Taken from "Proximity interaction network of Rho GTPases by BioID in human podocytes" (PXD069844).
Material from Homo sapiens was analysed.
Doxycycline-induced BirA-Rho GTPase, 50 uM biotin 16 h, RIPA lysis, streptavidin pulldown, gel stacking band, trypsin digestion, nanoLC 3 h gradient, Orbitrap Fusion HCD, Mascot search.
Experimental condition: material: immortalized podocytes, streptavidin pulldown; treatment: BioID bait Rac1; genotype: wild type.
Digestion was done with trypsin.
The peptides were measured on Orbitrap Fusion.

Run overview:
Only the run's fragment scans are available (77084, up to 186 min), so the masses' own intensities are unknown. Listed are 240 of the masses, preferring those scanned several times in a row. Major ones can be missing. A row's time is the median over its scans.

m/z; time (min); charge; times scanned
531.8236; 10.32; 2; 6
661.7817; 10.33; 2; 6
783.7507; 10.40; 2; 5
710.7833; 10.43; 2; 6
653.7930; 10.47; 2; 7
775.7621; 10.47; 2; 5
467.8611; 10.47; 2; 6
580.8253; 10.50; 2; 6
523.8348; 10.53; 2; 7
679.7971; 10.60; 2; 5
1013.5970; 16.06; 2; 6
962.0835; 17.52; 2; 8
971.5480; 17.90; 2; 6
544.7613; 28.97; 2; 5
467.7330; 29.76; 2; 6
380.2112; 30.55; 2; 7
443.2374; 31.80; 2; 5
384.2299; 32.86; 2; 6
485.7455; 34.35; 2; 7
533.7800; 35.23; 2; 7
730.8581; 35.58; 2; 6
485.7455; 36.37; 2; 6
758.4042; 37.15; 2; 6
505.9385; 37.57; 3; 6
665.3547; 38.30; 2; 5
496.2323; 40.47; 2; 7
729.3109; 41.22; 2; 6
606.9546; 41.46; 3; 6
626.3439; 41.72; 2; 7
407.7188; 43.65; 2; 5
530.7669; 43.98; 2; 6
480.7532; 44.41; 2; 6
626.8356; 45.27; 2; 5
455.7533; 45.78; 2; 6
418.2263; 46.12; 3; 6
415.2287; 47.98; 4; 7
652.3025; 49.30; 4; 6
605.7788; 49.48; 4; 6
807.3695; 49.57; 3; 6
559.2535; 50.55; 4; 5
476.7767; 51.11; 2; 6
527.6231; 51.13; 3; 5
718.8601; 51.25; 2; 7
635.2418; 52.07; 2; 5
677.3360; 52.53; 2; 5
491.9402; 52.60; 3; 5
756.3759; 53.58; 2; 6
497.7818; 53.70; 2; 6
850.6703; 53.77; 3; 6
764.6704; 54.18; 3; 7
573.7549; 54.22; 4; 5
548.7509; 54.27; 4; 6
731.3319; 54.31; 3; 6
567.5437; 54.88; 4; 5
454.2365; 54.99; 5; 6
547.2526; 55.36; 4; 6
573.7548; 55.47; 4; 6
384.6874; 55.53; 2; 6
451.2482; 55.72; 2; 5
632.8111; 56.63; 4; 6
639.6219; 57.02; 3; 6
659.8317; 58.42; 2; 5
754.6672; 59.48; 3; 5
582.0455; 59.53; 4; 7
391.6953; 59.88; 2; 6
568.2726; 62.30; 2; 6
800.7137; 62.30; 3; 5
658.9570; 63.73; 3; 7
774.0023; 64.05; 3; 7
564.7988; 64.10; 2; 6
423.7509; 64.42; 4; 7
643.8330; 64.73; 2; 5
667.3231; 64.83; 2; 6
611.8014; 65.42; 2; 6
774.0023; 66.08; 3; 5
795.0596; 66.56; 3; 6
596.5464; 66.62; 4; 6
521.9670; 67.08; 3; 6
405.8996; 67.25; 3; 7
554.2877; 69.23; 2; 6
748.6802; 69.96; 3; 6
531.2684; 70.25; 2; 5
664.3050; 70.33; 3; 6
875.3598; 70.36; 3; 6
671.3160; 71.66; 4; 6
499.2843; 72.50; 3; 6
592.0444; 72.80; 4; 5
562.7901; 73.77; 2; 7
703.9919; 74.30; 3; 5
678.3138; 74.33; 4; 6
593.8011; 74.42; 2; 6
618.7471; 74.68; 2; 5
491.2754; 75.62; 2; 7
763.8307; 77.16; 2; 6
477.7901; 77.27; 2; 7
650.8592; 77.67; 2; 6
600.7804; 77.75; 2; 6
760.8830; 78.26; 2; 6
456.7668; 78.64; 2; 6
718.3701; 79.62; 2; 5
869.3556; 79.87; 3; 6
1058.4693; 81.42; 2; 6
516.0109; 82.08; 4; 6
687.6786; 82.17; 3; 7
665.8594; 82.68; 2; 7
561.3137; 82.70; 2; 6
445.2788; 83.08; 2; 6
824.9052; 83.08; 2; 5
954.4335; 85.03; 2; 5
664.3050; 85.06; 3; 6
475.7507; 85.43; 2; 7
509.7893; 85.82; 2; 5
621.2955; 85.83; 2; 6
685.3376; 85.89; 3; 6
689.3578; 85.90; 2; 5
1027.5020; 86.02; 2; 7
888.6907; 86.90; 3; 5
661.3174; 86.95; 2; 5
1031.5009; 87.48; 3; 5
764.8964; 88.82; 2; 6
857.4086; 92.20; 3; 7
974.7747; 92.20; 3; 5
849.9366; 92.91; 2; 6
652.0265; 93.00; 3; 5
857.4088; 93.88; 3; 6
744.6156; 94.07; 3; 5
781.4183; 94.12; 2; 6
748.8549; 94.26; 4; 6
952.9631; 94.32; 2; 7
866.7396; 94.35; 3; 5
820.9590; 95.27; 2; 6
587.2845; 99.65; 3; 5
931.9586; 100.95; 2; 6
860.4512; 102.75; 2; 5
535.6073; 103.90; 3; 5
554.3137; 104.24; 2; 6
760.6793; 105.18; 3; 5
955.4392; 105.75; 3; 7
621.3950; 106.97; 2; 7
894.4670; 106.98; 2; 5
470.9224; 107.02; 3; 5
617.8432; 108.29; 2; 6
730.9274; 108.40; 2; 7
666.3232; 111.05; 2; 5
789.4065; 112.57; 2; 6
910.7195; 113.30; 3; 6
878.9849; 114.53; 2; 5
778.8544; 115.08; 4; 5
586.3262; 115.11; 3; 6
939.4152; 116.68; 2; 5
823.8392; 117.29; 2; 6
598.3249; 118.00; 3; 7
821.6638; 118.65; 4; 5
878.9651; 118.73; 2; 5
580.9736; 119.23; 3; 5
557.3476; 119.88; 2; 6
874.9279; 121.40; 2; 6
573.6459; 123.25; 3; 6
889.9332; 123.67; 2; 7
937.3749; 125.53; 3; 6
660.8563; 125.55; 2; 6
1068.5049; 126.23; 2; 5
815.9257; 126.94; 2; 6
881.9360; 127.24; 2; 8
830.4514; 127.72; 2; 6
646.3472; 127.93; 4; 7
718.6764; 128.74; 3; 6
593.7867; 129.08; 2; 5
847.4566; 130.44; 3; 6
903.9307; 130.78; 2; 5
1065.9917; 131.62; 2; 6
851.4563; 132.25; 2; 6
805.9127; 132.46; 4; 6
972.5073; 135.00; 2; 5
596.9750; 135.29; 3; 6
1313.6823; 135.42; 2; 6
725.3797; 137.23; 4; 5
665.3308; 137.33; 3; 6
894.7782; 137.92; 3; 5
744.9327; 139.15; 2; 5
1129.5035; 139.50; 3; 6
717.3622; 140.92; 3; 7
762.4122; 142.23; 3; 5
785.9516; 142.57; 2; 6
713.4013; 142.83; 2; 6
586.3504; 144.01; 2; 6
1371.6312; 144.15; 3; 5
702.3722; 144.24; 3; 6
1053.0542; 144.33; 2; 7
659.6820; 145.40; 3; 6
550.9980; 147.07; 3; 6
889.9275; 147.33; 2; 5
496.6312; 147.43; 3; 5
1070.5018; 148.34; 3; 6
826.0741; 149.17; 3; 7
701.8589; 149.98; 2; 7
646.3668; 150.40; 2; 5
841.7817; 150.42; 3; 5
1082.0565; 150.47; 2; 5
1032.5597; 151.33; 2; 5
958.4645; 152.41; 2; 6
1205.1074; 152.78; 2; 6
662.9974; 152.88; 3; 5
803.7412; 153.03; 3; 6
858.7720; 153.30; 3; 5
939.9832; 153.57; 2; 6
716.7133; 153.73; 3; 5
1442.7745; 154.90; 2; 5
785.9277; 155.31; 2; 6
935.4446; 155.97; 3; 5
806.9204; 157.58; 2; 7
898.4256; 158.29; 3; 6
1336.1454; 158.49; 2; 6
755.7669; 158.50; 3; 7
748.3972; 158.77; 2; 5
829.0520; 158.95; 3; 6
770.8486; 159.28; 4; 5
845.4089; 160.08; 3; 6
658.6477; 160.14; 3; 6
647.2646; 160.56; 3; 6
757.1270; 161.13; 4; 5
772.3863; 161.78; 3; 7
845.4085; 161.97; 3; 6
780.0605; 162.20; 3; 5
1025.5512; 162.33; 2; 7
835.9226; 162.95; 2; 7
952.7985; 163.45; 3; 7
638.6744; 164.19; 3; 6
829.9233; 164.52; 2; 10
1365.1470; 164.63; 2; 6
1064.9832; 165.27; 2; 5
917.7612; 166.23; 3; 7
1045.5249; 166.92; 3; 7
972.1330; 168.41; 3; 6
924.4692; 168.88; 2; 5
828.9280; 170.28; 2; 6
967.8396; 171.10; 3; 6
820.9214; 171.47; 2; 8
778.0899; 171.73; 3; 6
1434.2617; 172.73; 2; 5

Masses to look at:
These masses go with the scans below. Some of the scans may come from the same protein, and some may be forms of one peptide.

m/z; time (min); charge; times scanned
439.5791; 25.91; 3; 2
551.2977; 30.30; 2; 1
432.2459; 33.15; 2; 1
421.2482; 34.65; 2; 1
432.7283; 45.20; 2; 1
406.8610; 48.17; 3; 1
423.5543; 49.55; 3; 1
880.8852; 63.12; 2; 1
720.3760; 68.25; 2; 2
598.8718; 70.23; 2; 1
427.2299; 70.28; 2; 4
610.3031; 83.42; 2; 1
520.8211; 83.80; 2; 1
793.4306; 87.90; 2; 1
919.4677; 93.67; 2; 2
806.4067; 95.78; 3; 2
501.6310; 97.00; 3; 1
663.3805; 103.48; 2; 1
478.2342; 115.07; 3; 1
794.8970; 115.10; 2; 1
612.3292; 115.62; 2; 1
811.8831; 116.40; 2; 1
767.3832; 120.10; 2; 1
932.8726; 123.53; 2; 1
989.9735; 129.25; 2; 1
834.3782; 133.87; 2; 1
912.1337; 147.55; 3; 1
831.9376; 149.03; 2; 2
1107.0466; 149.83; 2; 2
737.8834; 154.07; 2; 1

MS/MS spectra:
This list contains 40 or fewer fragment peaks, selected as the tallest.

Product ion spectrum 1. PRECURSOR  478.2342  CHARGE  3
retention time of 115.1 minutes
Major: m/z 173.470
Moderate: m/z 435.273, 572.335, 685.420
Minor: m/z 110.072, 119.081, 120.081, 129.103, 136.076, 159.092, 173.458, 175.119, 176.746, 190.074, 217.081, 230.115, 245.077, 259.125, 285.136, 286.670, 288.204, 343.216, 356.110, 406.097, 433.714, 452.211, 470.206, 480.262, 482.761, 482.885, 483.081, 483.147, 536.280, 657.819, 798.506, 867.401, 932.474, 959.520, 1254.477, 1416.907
Likeliest peptide: TQDEC(+58.01)ILHFLR (prob. 0.99)
Peak assignments: 110.07 [Imm-H], 120.08 [Imm-F], 175.12 [y1+], 230.12 [b2+], 286.67 [y4++], 288.20 [y2+], 343.22 [y5++], 406.10 [internal DEC(+58.01)], 435.27 [y3+], 480.26 [y7++], 536.28 [y8-NH3++], 572.34 [y4+], 657.82 [y10-NH3++], 685.42 [y5+], 798.51 [y6+], 959.52 [y7+]

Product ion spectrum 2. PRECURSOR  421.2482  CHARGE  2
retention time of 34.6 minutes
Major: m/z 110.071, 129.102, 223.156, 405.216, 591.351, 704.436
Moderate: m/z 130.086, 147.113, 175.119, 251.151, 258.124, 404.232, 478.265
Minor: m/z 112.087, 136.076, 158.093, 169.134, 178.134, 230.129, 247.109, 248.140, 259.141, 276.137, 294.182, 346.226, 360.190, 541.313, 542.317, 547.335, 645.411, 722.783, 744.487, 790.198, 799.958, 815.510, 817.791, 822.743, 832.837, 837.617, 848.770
Likeliest peptide: HIITTTR (prob. 0.75); another sequence or form (prob. 0.25)
Peak assignments: 110.07 [Imm-H], 112.09 [Imm-R-NH3], 158.09 [y1-NH3+], 175.12 [y1+], 223.16 [a2+], 251.15 [b2+], 259.14 [y2-NH3+], 346.23 [b3-H2O+], 360.19 [y3-NH3+], 478.27 [y4+], 591.35 [y5+], 704.44 [y6+]

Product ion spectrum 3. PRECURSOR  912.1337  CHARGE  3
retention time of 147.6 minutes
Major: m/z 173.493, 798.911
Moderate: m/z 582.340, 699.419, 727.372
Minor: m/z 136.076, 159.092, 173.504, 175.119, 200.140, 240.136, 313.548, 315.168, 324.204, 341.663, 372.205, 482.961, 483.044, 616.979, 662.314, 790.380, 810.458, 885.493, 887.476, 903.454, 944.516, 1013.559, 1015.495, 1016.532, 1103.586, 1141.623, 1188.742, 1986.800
Likeliest peptide: NSLNVDLYELGSTSVQQWPAATLAR with an M+1 precursor (prob. 0.90)
Peak assignments: 136.08 [Imm-Y], 159.09 [Imm-W], 175.12 [y1+], 315.17 [b3+], 699.42 [y7+], 885.49 [y8+], 1013.56 [y9+], 1141.62 [y10+]

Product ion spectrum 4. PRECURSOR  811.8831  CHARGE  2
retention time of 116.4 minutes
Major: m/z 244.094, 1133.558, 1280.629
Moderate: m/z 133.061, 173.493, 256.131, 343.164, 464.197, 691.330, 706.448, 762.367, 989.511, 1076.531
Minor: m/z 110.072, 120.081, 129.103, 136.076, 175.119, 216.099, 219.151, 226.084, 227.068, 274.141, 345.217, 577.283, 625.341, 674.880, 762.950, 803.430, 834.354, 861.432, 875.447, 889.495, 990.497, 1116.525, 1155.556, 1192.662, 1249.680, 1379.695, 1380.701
Likeliest peptide: DQVFGSNLANLC(+58.01)QR (prob. 0.99)
Peak assignments: 120.08 [Imm-F], 175.12 [y1+], 216.10 [a2+], 226.08 [b2-H2O+], 227.07 [b2-NH3+], 244.09 [b2+], 343.16 [b3+], 464.20 [y3+], 577.28 [y4+], 691.33 [y5+], 762.37 [y6+], 861.43 [b8+], 875.45 [y7+], 989.51 [y8+], 1076.53 [y9+], 1116.53 [y10-NH3+], 1133.56 [y10+], 1280.63 [y11+], 1379.70 [y12+], 1380.70 [y12+ iso1]

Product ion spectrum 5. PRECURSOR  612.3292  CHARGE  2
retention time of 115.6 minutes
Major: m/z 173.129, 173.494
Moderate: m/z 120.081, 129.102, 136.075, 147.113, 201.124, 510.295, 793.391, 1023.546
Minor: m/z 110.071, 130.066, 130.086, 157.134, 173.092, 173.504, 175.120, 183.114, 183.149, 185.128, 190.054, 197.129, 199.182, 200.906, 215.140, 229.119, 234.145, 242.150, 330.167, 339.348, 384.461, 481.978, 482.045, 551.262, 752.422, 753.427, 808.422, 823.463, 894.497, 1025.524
Likeliest peptide: SIEAALEYISK (prob. 0.99)
Peak assignments: 129.10 [y1-H2O+], 130.09 [y1-NH3+], 136.08 [Imm-Y], 147.11 [y1+], 157.13 [internal AL-CO], 173.13 [a2+], 183.11 [b2-H2O+], 185.13 [internal AL], 201.12 [b2+], 234.15 [y2+], 330.17 [b3+], 510.30 [y4+], 752.42 [y6+], 823.46 [y7+], 894.50 [y8+], 1023.55 [y9+]

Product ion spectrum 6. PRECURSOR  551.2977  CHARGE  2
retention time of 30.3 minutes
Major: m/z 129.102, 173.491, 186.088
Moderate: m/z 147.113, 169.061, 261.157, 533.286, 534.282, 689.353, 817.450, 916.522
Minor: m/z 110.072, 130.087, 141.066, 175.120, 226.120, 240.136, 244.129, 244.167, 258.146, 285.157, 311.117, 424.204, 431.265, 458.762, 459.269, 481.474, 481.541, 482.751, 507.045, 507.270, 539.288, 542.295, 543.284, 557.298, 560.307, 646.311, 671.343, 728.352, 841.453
Likeliest peptide: GQVKEEGINK (prob. 0.99)
Peak assignments: 129.10 [y1-H2O+], 130.09 [y1-NH3+], 147.11 [y1+], 169.06 [b2-NH3+], 186.09 [b2+], 240.14 [internal KE-H2O], 244.13 [y2-NH3+], 258.15 [internal KE], 261.16 [y2+], 285.16 [b3+], 431.27 [y4+], 458.76 [y8++], 542.30 [b5+], 543.28 [y5-NH3+], 560.31 [y5+], 671.34 [b6+], 689.35 [y6+], 728.35 [b7+], 817.45 [y7+], 841.45 [b8+], 916.52 [y8+]

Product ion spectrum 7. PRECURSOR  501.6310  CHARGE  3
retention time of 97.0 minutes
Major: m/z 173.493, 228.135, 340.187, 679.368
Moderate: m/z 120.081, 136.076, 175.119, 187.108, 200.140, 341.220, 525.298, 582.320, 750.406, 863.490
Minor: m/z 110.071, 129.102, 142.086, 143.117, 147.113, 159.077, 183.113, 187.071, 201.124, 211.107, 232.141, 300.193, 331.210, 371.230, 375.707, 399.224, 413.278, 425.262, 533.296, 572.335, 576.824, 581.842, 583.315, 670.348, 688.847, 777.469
Likeliest peptide: LNILK(+58.01)LAPGGHVGR (prob. 0.75); another sequence or form (prob. 0.25)
Peak assignments: 110.07 [Imm-H], 175.12 [y1+], 200.14 [a2+], 211.11 [b2-NH3+], 228.14 [b2+], 232.14 [y2+], 300.19 [internal LK(+58.01)], 331.21 [y3+], 340.19 [y7++], 341.22 [b3+], 371.23 [internal K(+58.01)LA], 375.71 [y8++], 413.28 [internal ILK(+58.01)], 525.30 [y5+], 581.84 [y11++], 582.32 [y6+], 679.37 [y7+], 750.41 [y8+], 863.49 [y9+]

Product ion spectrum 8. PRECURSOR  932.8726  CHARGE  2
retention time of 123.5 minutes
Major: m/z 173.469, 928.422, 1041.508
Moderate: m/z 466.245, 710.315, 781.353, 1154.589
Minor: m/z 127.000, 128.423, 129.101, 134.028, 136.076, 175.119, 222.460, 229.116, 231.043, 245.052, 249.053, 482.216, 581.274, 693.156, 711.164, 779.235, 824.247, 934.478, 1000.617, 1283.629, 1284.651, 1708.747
Likeliest peptide: C(+58.01)SGC(+58.01)DEIIFAEDYQR (prob. 0.99)
Peak assignments: 134.03 [a1+], 136.08 [Imm-Y], 175.12 [y1+], 231.04 [b2-H2O+], 249.05 [b2+], 466.25 [y3+], 581.27 [y4+], 693.16 [b6-H2O+], 710.32 [y5+], 711.16 [b6+], 781.35 [y6+], 824.25 [b7+], 928.42 [y7+], 1041.51 [y8+], 1154.59 [y9+], 1283.63 [y10+]

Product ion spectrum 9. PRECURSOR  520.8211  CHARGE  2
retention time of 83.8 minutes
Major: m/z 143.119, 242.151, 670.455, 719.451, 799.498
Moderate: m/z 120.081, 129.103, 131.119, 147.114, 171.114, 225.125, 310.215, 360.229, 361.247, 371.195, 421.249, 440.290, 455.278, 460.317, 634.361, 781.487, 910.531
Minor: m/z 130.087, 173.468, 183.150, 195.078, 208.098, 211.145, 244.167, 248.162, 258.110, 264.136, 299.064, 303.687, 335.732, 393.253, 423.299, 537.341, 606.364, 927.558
Likeliest peptide: LQEPIVLTK (prob. 0.99)
Peak assignments: 129.10 [y1-H2O+], 130.09 [y1-NH3+], 147.11 [y1+], 183.15 [internal PI-CO], 211.15 [internal PI], 225.13 [b2-NH3+], 242.15 [b2+], 248.16 [y2+], 258.11 [internal QE], 310.22 [internal PIV], 335.73 [y6++], 361.25 [y3+], 371.20 [b3+], 423.30 [internal PIVL], 455.28 [y8-H2O++], 460.32 [y4+], 670.46 [y6+], 781.49 [y7-H2O+], 799.50 [y7+], 910.53 [y8-NH3+], 927.56 [y8+]

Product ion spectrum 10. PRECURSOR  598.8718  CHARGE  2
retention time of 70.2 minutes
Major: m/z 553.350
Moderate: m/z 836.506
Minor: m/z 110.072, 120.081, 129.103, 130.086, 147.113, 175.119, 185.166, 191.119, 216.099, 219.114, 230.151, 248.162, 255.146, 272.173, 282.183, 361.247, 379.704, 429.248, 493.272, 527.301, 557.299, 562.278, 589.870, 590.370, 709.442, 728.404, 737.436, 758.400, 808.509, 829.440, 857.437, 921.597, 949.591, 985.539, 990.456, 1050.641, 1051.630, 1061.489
Relative to scan 9, the neutral mass is about 156.10 Da heavier. Shared peaks include that scan's y1+, y2+ and y3+. Shifted by that mass: that scan's b3+ to 527.30 (b4+ here).
Likeliest peptide: RLQEPIVLTK (prob. 0.99)
Peak assignments: 129.10 [y1-H2O+], 130.09 [y1-NH3+], 147.11 [y1+], 230.15 [y2-H2O+], 248.16 [y2+], 361.25 [y3+], 527.30 [b4+], 589.87 [prec-H2O++], 590.37 [prec-NH3++], 709.44 [a6+], 737.44 [b6+], 808.51 [a7+], 836.51 [b7+], 921.60 [a8+], 949.59 [b8+], 1050.64 [b9+]

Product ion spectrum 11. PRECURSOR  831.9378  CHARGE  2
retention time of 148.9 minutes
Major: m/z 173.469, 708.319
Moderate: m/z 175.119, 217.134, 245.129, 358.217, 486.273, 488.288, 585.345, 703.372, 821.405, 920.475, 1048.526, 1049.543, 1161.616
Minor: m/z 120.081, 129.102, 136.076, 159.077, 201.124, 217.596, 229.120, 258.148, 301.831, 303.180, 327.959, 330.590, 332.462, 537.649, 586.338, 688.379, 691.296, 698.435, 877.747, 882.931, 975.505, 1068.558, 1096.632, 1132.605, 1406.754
Likeliest peptide: TGVPFLQVIPC(+58.01)FQR (prob. 0.99)
Peak assignments: 120.08 [Imm-F], 159.08 [b2+], 175.12 [y1+], 217.13 [internal PF-CO], 245.13 [internal PF], 258.15 [b3+], 303.18 [y2+], 358.22 [internal PFL], 486.27 [internal PFLQ], 488.29 [internal FLQV], 585.35 [internal PFLQV], 691.30 [y5-NH3+], 703.37 [y11++], 708.32 [y5+], 821.41 [y6+], 920.48 [y7+], 1048.53 [y8+], 1161.62 [y9+]

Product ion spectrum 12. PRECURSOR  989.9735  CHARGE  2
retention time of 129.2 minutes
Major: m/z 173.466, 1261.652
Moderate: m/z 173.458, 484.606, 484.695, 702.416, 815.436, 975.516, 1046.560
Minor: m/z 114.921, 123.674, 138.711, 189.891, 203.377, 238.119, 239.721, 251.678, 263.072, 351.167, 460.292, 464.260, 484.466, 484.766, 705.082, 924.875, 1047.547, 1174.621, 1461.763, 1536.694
Likeliest peptide: TC(+58.01)SPASLSQASADLEATLR (prob. 0.99)
Peak assignments: 263.07 [b2+], 460.29 [y4+], 702.42 [y6+], 815.44 [y16++], 975.52 [y9+], 1046.56 [y10+], 1174.62 [y11+], 1261.65 [y12+], 1461.76 [y14+]

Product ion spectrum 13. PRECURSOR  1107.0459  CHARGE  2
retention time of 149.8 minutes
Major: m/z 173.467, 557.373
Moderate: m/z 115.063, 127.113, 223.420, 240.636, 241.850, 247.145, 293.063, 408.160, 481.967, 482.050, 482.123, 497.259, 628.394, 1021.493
Likeliest peptide: FVC(+58.01)MLVTEDNVFEAPTIVK (prob. 0.60); another sequence or form (prob. 0.40)
Peak assignments: 247.15 [b2+], 408.16 [b3+], 557.37 [y5+], 628.39 [y6+]

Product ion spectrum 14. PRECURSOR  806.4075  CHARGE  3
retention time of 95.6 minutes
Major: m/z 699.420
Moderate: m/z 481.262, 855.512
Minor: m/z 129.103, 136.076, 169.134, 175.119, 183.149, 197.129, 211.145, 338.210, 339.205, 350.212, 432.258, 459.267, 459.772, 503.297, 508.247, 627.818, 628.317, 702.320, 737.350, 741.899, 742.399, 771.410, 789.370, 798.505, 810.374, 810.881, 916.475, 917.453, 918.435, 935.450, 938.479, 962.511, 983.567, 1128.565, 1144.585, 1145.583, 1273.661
Likeliest peptide: KSEYTQPTPIQC(+58.01)QGVPVALSGR (prob. 0.99)
Peak assignments: 136.08 [Imm-Y], 169.13 [internal VP-CO], 175.12 [y1+], 183.15 [internal PI-CO], 197.13 [internal VP], 211.15 [internal PI], 339.21 [internal PIQ], 350.21 [y7++], 432.26 [y4+], 503.30 [y5+], 508.25 [b4+], 627.82 [y12-H2O++], 628.32 [b11-H2O++], 699.42 [y7+], 737.35 [b6+], 741.90 [y14++], 742.40 [y14++ iso1], 810.37 [b14++], 810.88 [b14++ iso1], 855.51 [y9+], 917.45 [b8-H2O+], 918.44 [b8-NH3+], 935.45 [b8+], 983.57 [y10+], 1128.57 [b10-NH3+], 1144.59 [y11+], 1145.58 [b10+], 1273.66 [b11+]

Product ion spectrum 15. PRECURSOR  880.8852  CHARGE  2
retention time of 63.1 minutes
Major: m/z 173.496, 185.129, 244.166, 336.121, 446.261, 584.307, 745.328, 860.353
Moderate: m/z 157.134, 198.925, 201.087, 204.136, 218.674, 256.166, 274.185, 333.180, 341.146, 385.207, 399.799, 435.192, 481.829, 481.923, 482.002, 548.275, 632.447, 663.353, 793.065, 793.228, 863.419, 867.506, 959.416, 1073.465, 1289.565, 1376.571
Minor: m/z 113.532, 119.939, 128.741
Likeliest peptide: IAAESSENVDC(+58.01)PENPK (prob. 0.99)
Peak assignments: 157.13 [a2+], 185.13 [b2+], 201.09 [internal AE], 244.17 [y2+], 256.17 [b3+], 341.15 [internal PEN], 385.21 [b4+], 584.31 [y5+], 745.33 [y6+], 860.35 [y7+], 959.42 [y8+], 1073.47 [y9+], 1376.57 [y12+]

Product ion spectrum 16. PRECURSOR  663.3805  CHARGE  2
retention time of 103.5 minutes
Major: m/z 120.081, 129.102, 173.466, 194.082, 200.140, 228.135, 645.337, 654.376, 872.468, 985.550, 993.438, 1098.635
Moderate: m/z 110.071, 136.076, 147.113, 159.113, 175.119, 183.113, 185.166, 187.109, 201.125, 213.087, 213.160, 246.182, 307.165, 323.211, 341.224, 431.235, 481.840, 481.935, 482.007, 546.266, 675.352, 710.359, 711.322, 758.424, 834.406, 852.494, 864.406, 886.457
Likeliest peptide: QVIINLVDQAGR (prob. 0.99)
Peak assignments: 175.12 [y1+], 185.17 [internal VI-CO], 200.14 [a2+], 213.16 [internal VI], 228.14 [b2+], 323.21 [b3-H2O+], 341.22 [b3+], 431.24 [y4+], 546.27 [y5+], 645.34 [y6+], 654.38 [prec-H2O++], 758.42 [y7+], 872.47 [y8+], 985.55 [y9+], 1098.64 [y10+]

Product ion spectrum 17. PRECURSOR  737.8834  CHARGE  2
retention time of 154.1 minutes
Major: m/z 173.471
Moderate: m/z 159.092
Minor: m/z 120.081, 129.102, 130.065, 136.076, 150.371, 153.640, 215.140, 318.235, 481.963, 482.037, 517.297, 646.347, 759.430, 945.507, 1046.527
Likeliest peptide: ELWTWLEELQK (prob. 0.90)
Peak assignments: 129.10 [y1-H2O+], 159.09 [Imm-W], 215.14 [a2+], 517.30 [y4+], 646.35 [y5+], 759.43 [y6+], 945.51 [y7+]

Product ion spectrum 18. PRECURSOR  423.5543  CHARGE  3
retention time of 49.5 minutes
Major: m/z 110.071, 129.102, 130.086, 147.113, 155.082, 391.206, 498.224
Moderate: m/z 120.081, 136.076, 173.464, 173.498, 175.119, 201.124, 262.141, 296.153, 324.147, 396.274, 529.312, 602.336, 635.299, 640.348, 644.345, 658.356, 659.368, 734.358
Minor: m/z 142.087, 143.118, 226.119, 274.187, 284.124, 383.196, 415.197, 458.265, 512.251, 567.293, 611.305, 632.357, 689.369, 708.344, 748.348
Likeliest peptide: (+27.99)-ASPVVEERPEK (prob. 0.80); AS(+27.99)PVVEERPEK (prob. 0.05); another sequence or form (prob. 0.15)
The peaks do not settle the modification site.
Peak assignments (best match): 129.10 [y1-H2O+], 130.09 [y1-NH3+], 147.11 [y1+], 284.12 [b3+], 383.20 [b4+], 415.20 [internal EER], 512.25 [internal EERP], 529.31 [y4+], 611.31 [b6+], 640.35 [y5-H2O+], 658.36 [y5+]

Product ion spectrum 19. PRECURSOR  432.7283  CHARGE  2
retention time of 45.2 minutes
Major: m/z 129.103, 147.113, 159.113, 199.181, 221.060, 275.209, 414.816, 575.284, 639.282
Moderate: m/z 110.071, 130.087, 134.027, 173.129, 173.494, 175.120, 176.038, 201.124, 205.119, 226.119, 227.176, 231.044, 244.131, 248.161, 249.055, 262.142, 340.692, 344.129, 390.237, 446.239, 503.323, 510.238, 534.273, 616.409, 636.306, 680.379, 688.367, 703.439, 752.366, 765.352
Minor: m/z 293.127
Likeliest peptide: C(+58.01)SLIDKK (prob. 0.99)
Peak assignments: 129.10 [y1-H2O+], 130.09 [y1-NH3+], 134.03 [a1+], 147.11 [y1+], 221.06 [a2+], 231.04 [b2-H2O+], 249.06 [b2+], 275.21 [y2+], 344.13 [b3-H2O+], 390.24 [y3+], 503.32 [y4+], 616.41 [y5+], 703.44 [y6+]

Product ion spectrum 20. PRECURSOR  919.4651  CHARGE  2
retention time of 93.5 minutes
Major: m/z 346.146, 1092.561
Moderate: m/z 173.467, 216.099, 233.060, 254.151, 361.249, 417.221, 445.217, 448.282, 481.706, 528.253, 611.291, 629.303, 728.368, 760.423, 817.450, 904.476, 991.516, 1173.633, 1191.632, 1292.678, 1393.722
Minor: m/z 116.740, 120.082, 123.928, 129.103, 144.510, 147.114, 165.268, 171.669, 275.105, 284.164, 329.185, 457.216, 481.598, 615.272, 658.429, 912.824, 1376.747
Likeliest peptide: AC(+58.01)LVTTVTSSGPSQSTIK (prob. 0.99)
Peak assignments: 129.10 [y1-H2O+], 147.11 [y1+], 216.10 [internal SQ], 233.06 [b2+], 346.15 [b3+], 361.25 [y3+], 417.22 [a4+], 445.22 [b4+], 448.28 [y4+], 528.25 [b5-H2O+], 629.30 [b6-H2O+], 728.37 [b7-H2O+], 760.42 [y7+], 817.45 [y8+], 904.48 [y9+], 991.52 [y10+], 1092.56 [y11+], 1173.63 [y12-H2O+], 1191.63 [y12+], 1292.68 [y13+], 1393.72 [y14+]

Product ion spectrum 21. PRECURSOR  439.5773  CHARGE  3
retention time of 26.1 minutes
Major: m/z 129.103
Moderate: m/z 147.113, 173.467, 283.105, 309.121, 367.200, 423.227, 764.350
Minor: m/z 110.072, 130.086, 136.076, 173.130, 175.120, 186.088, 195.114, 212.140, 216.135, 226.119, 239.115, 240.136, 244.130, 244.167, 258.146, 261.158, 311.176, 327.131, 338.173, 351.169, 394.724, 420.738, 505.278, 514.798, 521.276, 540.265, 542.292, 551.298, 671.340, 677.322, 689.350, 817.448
Compared with scan 6, this peptide measures about 215.13 Da heavier. The peaks in common include that scan's y1+, y2+, y6+ and y7+.
Likeliest peptide: SKGQVKEEGINK (prob. 0.90)
Peak assignments: 129.10 [y1-H2O+], 130.09 [y1-NH3+], 147.11 [y1+], 216.14 [b2+], 244.13 [y2-NH3+], 261.16 [y2+], 542.29 [y5-H2O+], 551.30 [y10++], 671.34 [y6-H2O+], 689.35 [y6+], 817.45 [y7+]

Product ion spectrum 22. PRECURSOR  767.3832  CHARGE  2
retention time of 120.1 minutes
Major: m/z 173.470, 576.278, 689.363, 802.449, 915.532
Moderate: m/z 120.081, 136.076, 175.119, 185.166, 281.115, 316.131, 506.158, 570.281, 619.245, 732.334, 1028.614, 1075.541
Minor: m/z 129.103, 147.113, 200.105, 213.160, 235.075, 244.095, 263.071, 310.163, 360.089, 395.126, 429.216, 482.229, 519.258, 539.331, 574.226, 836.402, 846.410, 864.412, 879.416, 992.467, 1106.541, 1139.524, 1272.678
Likeliest peptide: C(+58.01)TDQLLLLGQTDR (prob. 0.99)
Peak assignments: 175.12 [y1+], 235.08 [a2+], 244.10 [internal DQ], 263.07 [b2+], 360.09 [b3-H2O+], 506.16 [b4+], 519.26 [y4+], 576.28 [y5+], 619.25 [b5+], 689.36 [y6+], 732.33 [b6+], 802.45 [y7+], 915.53 [y8+], 1028.61 [y9+]

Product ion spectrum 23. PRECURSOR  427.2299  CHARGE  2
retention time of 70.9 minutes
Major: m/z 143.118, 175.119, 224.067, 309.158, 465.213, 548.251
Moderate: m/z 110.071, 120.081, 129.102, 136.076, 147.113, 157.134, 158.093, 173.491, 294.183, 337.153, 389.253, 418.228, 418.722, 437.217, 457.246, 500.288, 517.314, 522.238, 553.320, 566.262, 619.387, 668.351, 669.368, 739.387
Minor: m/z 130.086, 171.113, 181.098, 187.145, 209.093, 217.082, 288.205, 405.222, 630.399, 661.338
Likeliest peptide: (+27.99)-LGHETLR (prob. 0.50); another sequence or form (prob. 0.50)
Peak assignments: 110.07 [Imm-H], 158.09 [y1-NH3+], 171.11 [a2+], 175.12 [y1+], 181.10 [b2-H2O+], 288.21 [y2+], 389.25 [y3+], 418.23 [prec-H2O++], 418.72 [prec-NH3++], 437.22 [a4+], 465.21 [b4+], 500.29 [y4-H2O+], 548.25 [b5-H2O+], 566.26 [b5+], 661.34 [b6-H2O+]

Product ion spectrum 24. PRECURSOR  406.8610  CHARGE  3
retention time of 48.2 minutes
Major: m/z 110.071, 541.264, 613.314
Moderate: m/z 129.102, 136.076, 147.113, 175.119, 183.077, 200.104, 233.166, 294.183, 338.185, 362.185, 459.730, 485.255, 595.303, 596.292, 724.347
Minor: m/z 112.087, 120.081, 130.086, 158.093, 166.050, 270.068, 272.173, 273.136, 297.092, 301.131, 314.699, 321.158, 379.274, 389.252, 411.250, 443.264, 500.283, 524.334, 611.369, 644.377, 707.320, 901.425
Likeliest peptide: HYC(+58.01)ESLRPR (prob. 0.99)
Peak assignments: 110.07 [Imm-H], 112.09 [Imm-R-NH3], 136.08 [Imm-Y], 158.09 [y1-NH3+], 175.12 [y1+], 272.17 [y2+], 273.14 [a2+], 301.13 [b2+], 314.70 [y5++], 411.25 [y3-NH3+], 459.73 [y7++], 524.33 [y4-NH3+], 541.26 [y8++], 611.37 [y5-NH3+], 901.43 [y7-NH3+]

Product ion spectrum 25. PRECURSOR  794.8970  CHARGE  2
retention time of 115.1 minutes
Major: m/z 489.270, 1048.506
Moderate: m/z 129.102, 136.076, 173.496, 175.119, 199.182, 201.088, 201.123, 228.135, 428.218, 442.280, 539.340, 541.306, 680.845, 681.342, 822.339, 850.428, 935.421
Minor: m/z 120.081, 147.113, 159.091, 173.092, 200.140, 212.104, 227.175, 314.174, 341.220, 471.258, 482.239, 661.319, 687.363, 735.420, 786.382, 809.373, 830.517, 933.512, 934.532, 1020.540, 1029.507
Likeliest peptide: AEINILLC(+58.01)GDPGTSK (prob. 0.99)
Peak assignments: 129.10 [y1-H2O+], 147.11 [y1+], 173.09 [a2+], 199.18 [internal IL-CO], 200.14 [internal IN-CO], 201.09 [b2+], 227.18 [internal IL], 228.14 [internal IN], 314.17 [b3+], 341.22 [internal INI], 428.22 [b4+], 471.26 [y5-H2O+], 489.27 [y5+], 541.31 [b5+], 661.32 [y7+], 786.38 [prec-NH3++], 822.34 [y8+], 935.42 [y9+], 1048.51 [y10+]

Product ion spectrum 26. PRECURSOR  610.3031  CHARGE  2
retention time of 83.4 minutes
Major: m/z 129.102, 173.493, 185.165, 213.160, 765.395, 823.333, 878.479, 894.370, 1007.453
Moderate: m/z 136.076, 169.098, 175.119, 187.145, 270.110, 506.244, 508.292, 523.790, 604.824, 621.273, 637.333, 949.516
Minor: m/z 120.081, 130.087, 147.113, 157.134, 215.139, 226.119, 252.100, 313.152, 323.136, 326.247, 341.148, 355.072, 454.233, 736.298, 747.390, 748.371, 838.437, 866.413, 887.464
Likeliest peptide: VILASDDGC(+58.01)IR (prob. 0.99)
Peak assignments: 175.12 [y1+], 185.17 [a2+], 213.16 [b2+], 326.25 [b3+], 506.24 [y4+], 621.27 [y5+], 736.30 [y6+], 823.33 [y7+], 894.37 [y8+], 1007.45 [y9+]

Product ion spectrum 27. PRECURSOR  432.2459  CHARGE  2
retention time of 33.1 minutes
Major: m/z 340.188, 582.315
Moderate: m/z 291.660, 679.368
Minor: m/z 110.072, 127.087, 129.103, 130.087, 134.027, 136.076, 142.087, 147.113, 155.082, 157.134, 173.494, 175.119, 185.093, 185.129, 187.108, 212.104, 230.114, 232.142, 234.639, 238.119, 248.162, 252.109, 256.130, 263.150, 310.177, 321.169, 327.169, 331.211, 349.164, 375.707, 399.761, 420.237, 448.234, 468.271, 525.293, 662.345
Likeliest peptide: LAPGGHVGR (prob. 0.99)
Peak assignments: 110.07 [Imm-H], 127.09 [internal PG-CO], 155.08 [internal PG], 157.13 [a2+], 175.12 [y1+], 185.13 [b2+], 212.10 [internal PGG], 232.14 [y2+], 234.64 [y4++], 252.11 [internal GGH], 263.15 [y5++], 291.66 [y6++], 331.21 [y3+], 340.19 [y7++], 349.16 [internal PGGH], 375.71 [y8++], 448.23 [internal PGGHV], 468.27 [y4+], 525.29 [y5+], 582.32 [y6+], 662.35 [y7-NH3+], 679.37 [y7+]

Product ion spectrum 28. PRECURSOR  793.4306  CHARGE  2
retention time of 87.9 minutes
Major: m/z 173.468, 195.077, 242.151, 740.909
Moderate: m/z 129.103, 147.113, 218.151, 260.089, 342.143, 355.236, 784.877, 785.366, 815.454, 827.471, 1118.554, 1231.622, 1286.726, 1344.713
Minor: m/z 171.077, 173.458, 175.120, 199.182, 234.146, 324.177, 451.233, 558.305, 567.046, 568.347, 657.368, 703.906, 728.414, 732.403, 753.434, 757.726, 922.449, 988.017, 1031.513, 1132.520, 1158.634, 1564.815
Likeliest peptide: IQIISTDSAVASPQR (prob. 0.99)
Peak assignments: 175.12 [y1+], 242.15 [b2+], 355.24 [b3+], 558.31 [y5+], 657.37 [y6+], 728.41 [y7+], 1031.51 [y10+], 1118.55 [y11+], 1231.62 [y12+], 1344.71 [y13+]

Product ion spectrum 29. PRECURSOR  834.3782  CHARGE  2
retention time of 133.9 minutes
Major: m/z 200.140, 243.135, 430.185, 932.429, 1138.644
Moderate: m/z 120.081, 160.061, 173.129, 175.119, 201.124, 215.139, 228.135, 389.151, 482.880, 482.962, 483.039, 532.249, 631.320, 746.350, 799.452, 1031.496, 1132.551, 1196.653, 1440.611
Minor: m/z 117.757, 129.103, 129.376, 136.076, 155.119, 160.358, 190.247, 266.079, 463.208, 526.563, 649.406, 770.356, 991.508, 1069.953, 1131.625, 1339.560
Likeliest peptide: NIC(+58.01)FTVWDVGGQDR (prob. 0.99)
Peak assignments: 120.08 [Imm-F], 173.13 [internal TV-CO], 175.12 [y1+], 200.14 [a2+], 201.12 [internal TV], 228.14 [b2+], 389.15 [b3+], 532.25 [y5+], 631.32 [y6+], 746.35 [y7+], 932.43 [y8+], 1031.50 [y9+], 1132.55 [y10+], 1440.61 [y12+]

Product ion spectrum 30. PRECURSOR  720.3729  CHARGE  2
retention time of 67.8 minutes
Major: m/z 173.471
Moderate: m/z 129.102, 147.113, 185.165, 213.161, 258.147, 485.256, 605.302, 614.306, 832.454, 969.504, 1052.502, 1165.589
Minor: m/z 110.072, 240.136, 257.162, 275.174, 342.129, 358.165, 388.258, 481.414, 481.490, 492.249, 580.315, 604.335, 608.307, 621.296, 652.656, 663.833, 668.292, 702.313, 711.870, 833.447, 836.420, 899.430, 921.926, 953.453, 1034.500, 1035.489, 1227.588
Likeliest peptide: LVEEHLDSEIQK (prob. 0.99)
Peak assignments: 110.07 [Imm-H], 129.10 [y1-H2O+], 147.11 [y1+], 185.17 [a2+], 213.16 [b2+], 257.16 [y2-H2O+], 258.15 [y2-NH3+], 275.17 [y2+], 358.17 [internal VEE], 388.26 [y3+], 485.26 [y8++], 580.32 [a5+], 604.34 [y5+], 605.30 [y10-H2O++], 608.31 [b5+], 614.31 [y10++], 663.83 [y11++], 711.87 [prec-NH3++], 832.45 [y7+], 836.42 [b7+], 969.50 [y8+], 1034.50 [b9-H2O+], 1052.50 [b9+], 1165.59 [b10+], 1227.59 [y10+]

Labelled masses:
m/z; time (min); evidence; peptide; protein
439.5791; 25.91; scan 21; SKGQVKEEGINK; PARP1
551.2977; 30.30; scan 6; GQVKEEGINK; PARP1
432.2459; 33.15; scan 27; LAPGGHVGR; RPL4
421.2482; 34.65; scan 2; HIITTTR (uncertain); BPNT1, if the peptide is right
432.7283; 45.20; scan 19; C(+58.01)SLIDKK; ALCAM
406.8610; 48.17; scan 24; HYC(+58.01)ESLRPR; LMCD1
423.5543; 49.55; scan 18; (+27.99)-ASPVVEERPEK (site uncertain); a variant or close relative of LRRFIP1
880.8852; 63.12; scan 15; IAAESSENVDC(+58.01)PENPK; LRRFIP1
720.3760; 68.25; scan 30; LVEEHLDSEIQK; TXNDC9
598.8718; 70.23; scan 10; RLQEPIVLTK; ARHGAP12
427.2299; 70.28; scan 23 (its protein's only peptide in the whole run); (+27.99)-LGHETLR (uncertain); LIG4, if the peptide is right (rests on one peptide)
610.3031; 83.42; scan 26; VILASDDGC(+58.01)IR; WDR11
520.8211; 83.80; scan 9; LQEPIVLTK; ARHGAP12
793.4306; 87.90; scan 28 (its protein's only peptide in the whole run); IQIISTDSAVASPQR; NR2C2 (rests on one peptide)
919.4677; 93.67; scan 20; AC(+58.01)LVTTVTSSGPSQSTIK; WDR11
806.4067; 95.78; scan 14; KSEYTQPTPIQC(+58.01)QGVPVALSGR; DDX42
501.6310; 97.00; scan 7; LNILK(+58.01)LAPGGHVGR (uncertain); RPL4, if the peptide is right
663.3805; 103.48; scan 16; QVIINLVDQAGR; INPP5F
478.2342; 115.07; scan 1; TQDEC(+58.01)ILHFLR; SMARCC1 (or a close relative)
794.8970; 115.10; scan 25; AEINILLC(+58.01)GDPGTSK; MCM4
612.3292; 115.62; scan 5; SIEAALEYISK; LATS2
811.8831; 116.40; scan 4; DQVFGSNLANLC(+58.01)QR; ARHGAP12
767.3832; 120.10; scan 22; C(+58.01)TDQLLLLGQTDR; WDR11
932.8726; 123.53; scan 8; C(+58.01)SGC(+58.01)DEIIFAEDYQR; LMCD1
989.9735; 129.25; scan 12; TC(+58.01)SPASLSQASADLEATLR; TRIM25
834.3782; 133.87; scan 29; NIC(+58.01)FTVWDVGGQDR; ARF4
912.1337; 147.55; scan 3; NSLNVDLYELGSTSVQQWPAATLAR with an M+1 precursor; LATS2
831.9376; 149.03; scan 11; TGVPFLQVIPC(+58.01)FQR; WDR11
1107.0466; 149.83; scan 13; FVC(+58.01)MLVTEDNVFEAPTIVK (uncertain); ALCAM, if the peptide is right
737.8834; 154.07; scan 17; ELWTWLEELQK; TRIO

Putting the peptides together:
- Scans 3 and 5: 2 peptides of Serine/threonine-protein kinase LATS2 (LATS2, Q9NRM7). These scans cover residues 128-138 and 353-377 of its 1088 residues.
- Scans 4, 9 and 10: 3 peptides of Rho GTPase-activating protein 12 (ARHGAP12, Q8IWW6). These scans cover residues 410-419 and 651-664 of its 846 residues.
- Scans 6 and 21: 2 peptides of Poly [ADP-ribose] polymerase 1 (PARP1, P09874). These scans cover residues 507-518 of its 1014 residues.
- Scans 8 and 24: 2 peptides of LIM and cysteine-rich domains protein 1 (LMCD1, Q9NZU5). These scans cover residues 299-322 of its 365 residues.
- Scans 11, 20, 22 and 26: 4 peptides of WD repeat-containing protein 11 (WDR11, Q9BZH6). These scans cover residues 287-300, 809-819, 1000-1012 and 1034-1051 of its 1224 residues.
- Scans 15 and 18: 2 peptides of Leucine-rich repeat flightless-interacting protein 1 (LRRFIP1, Q32MZ4) or of its close relatives.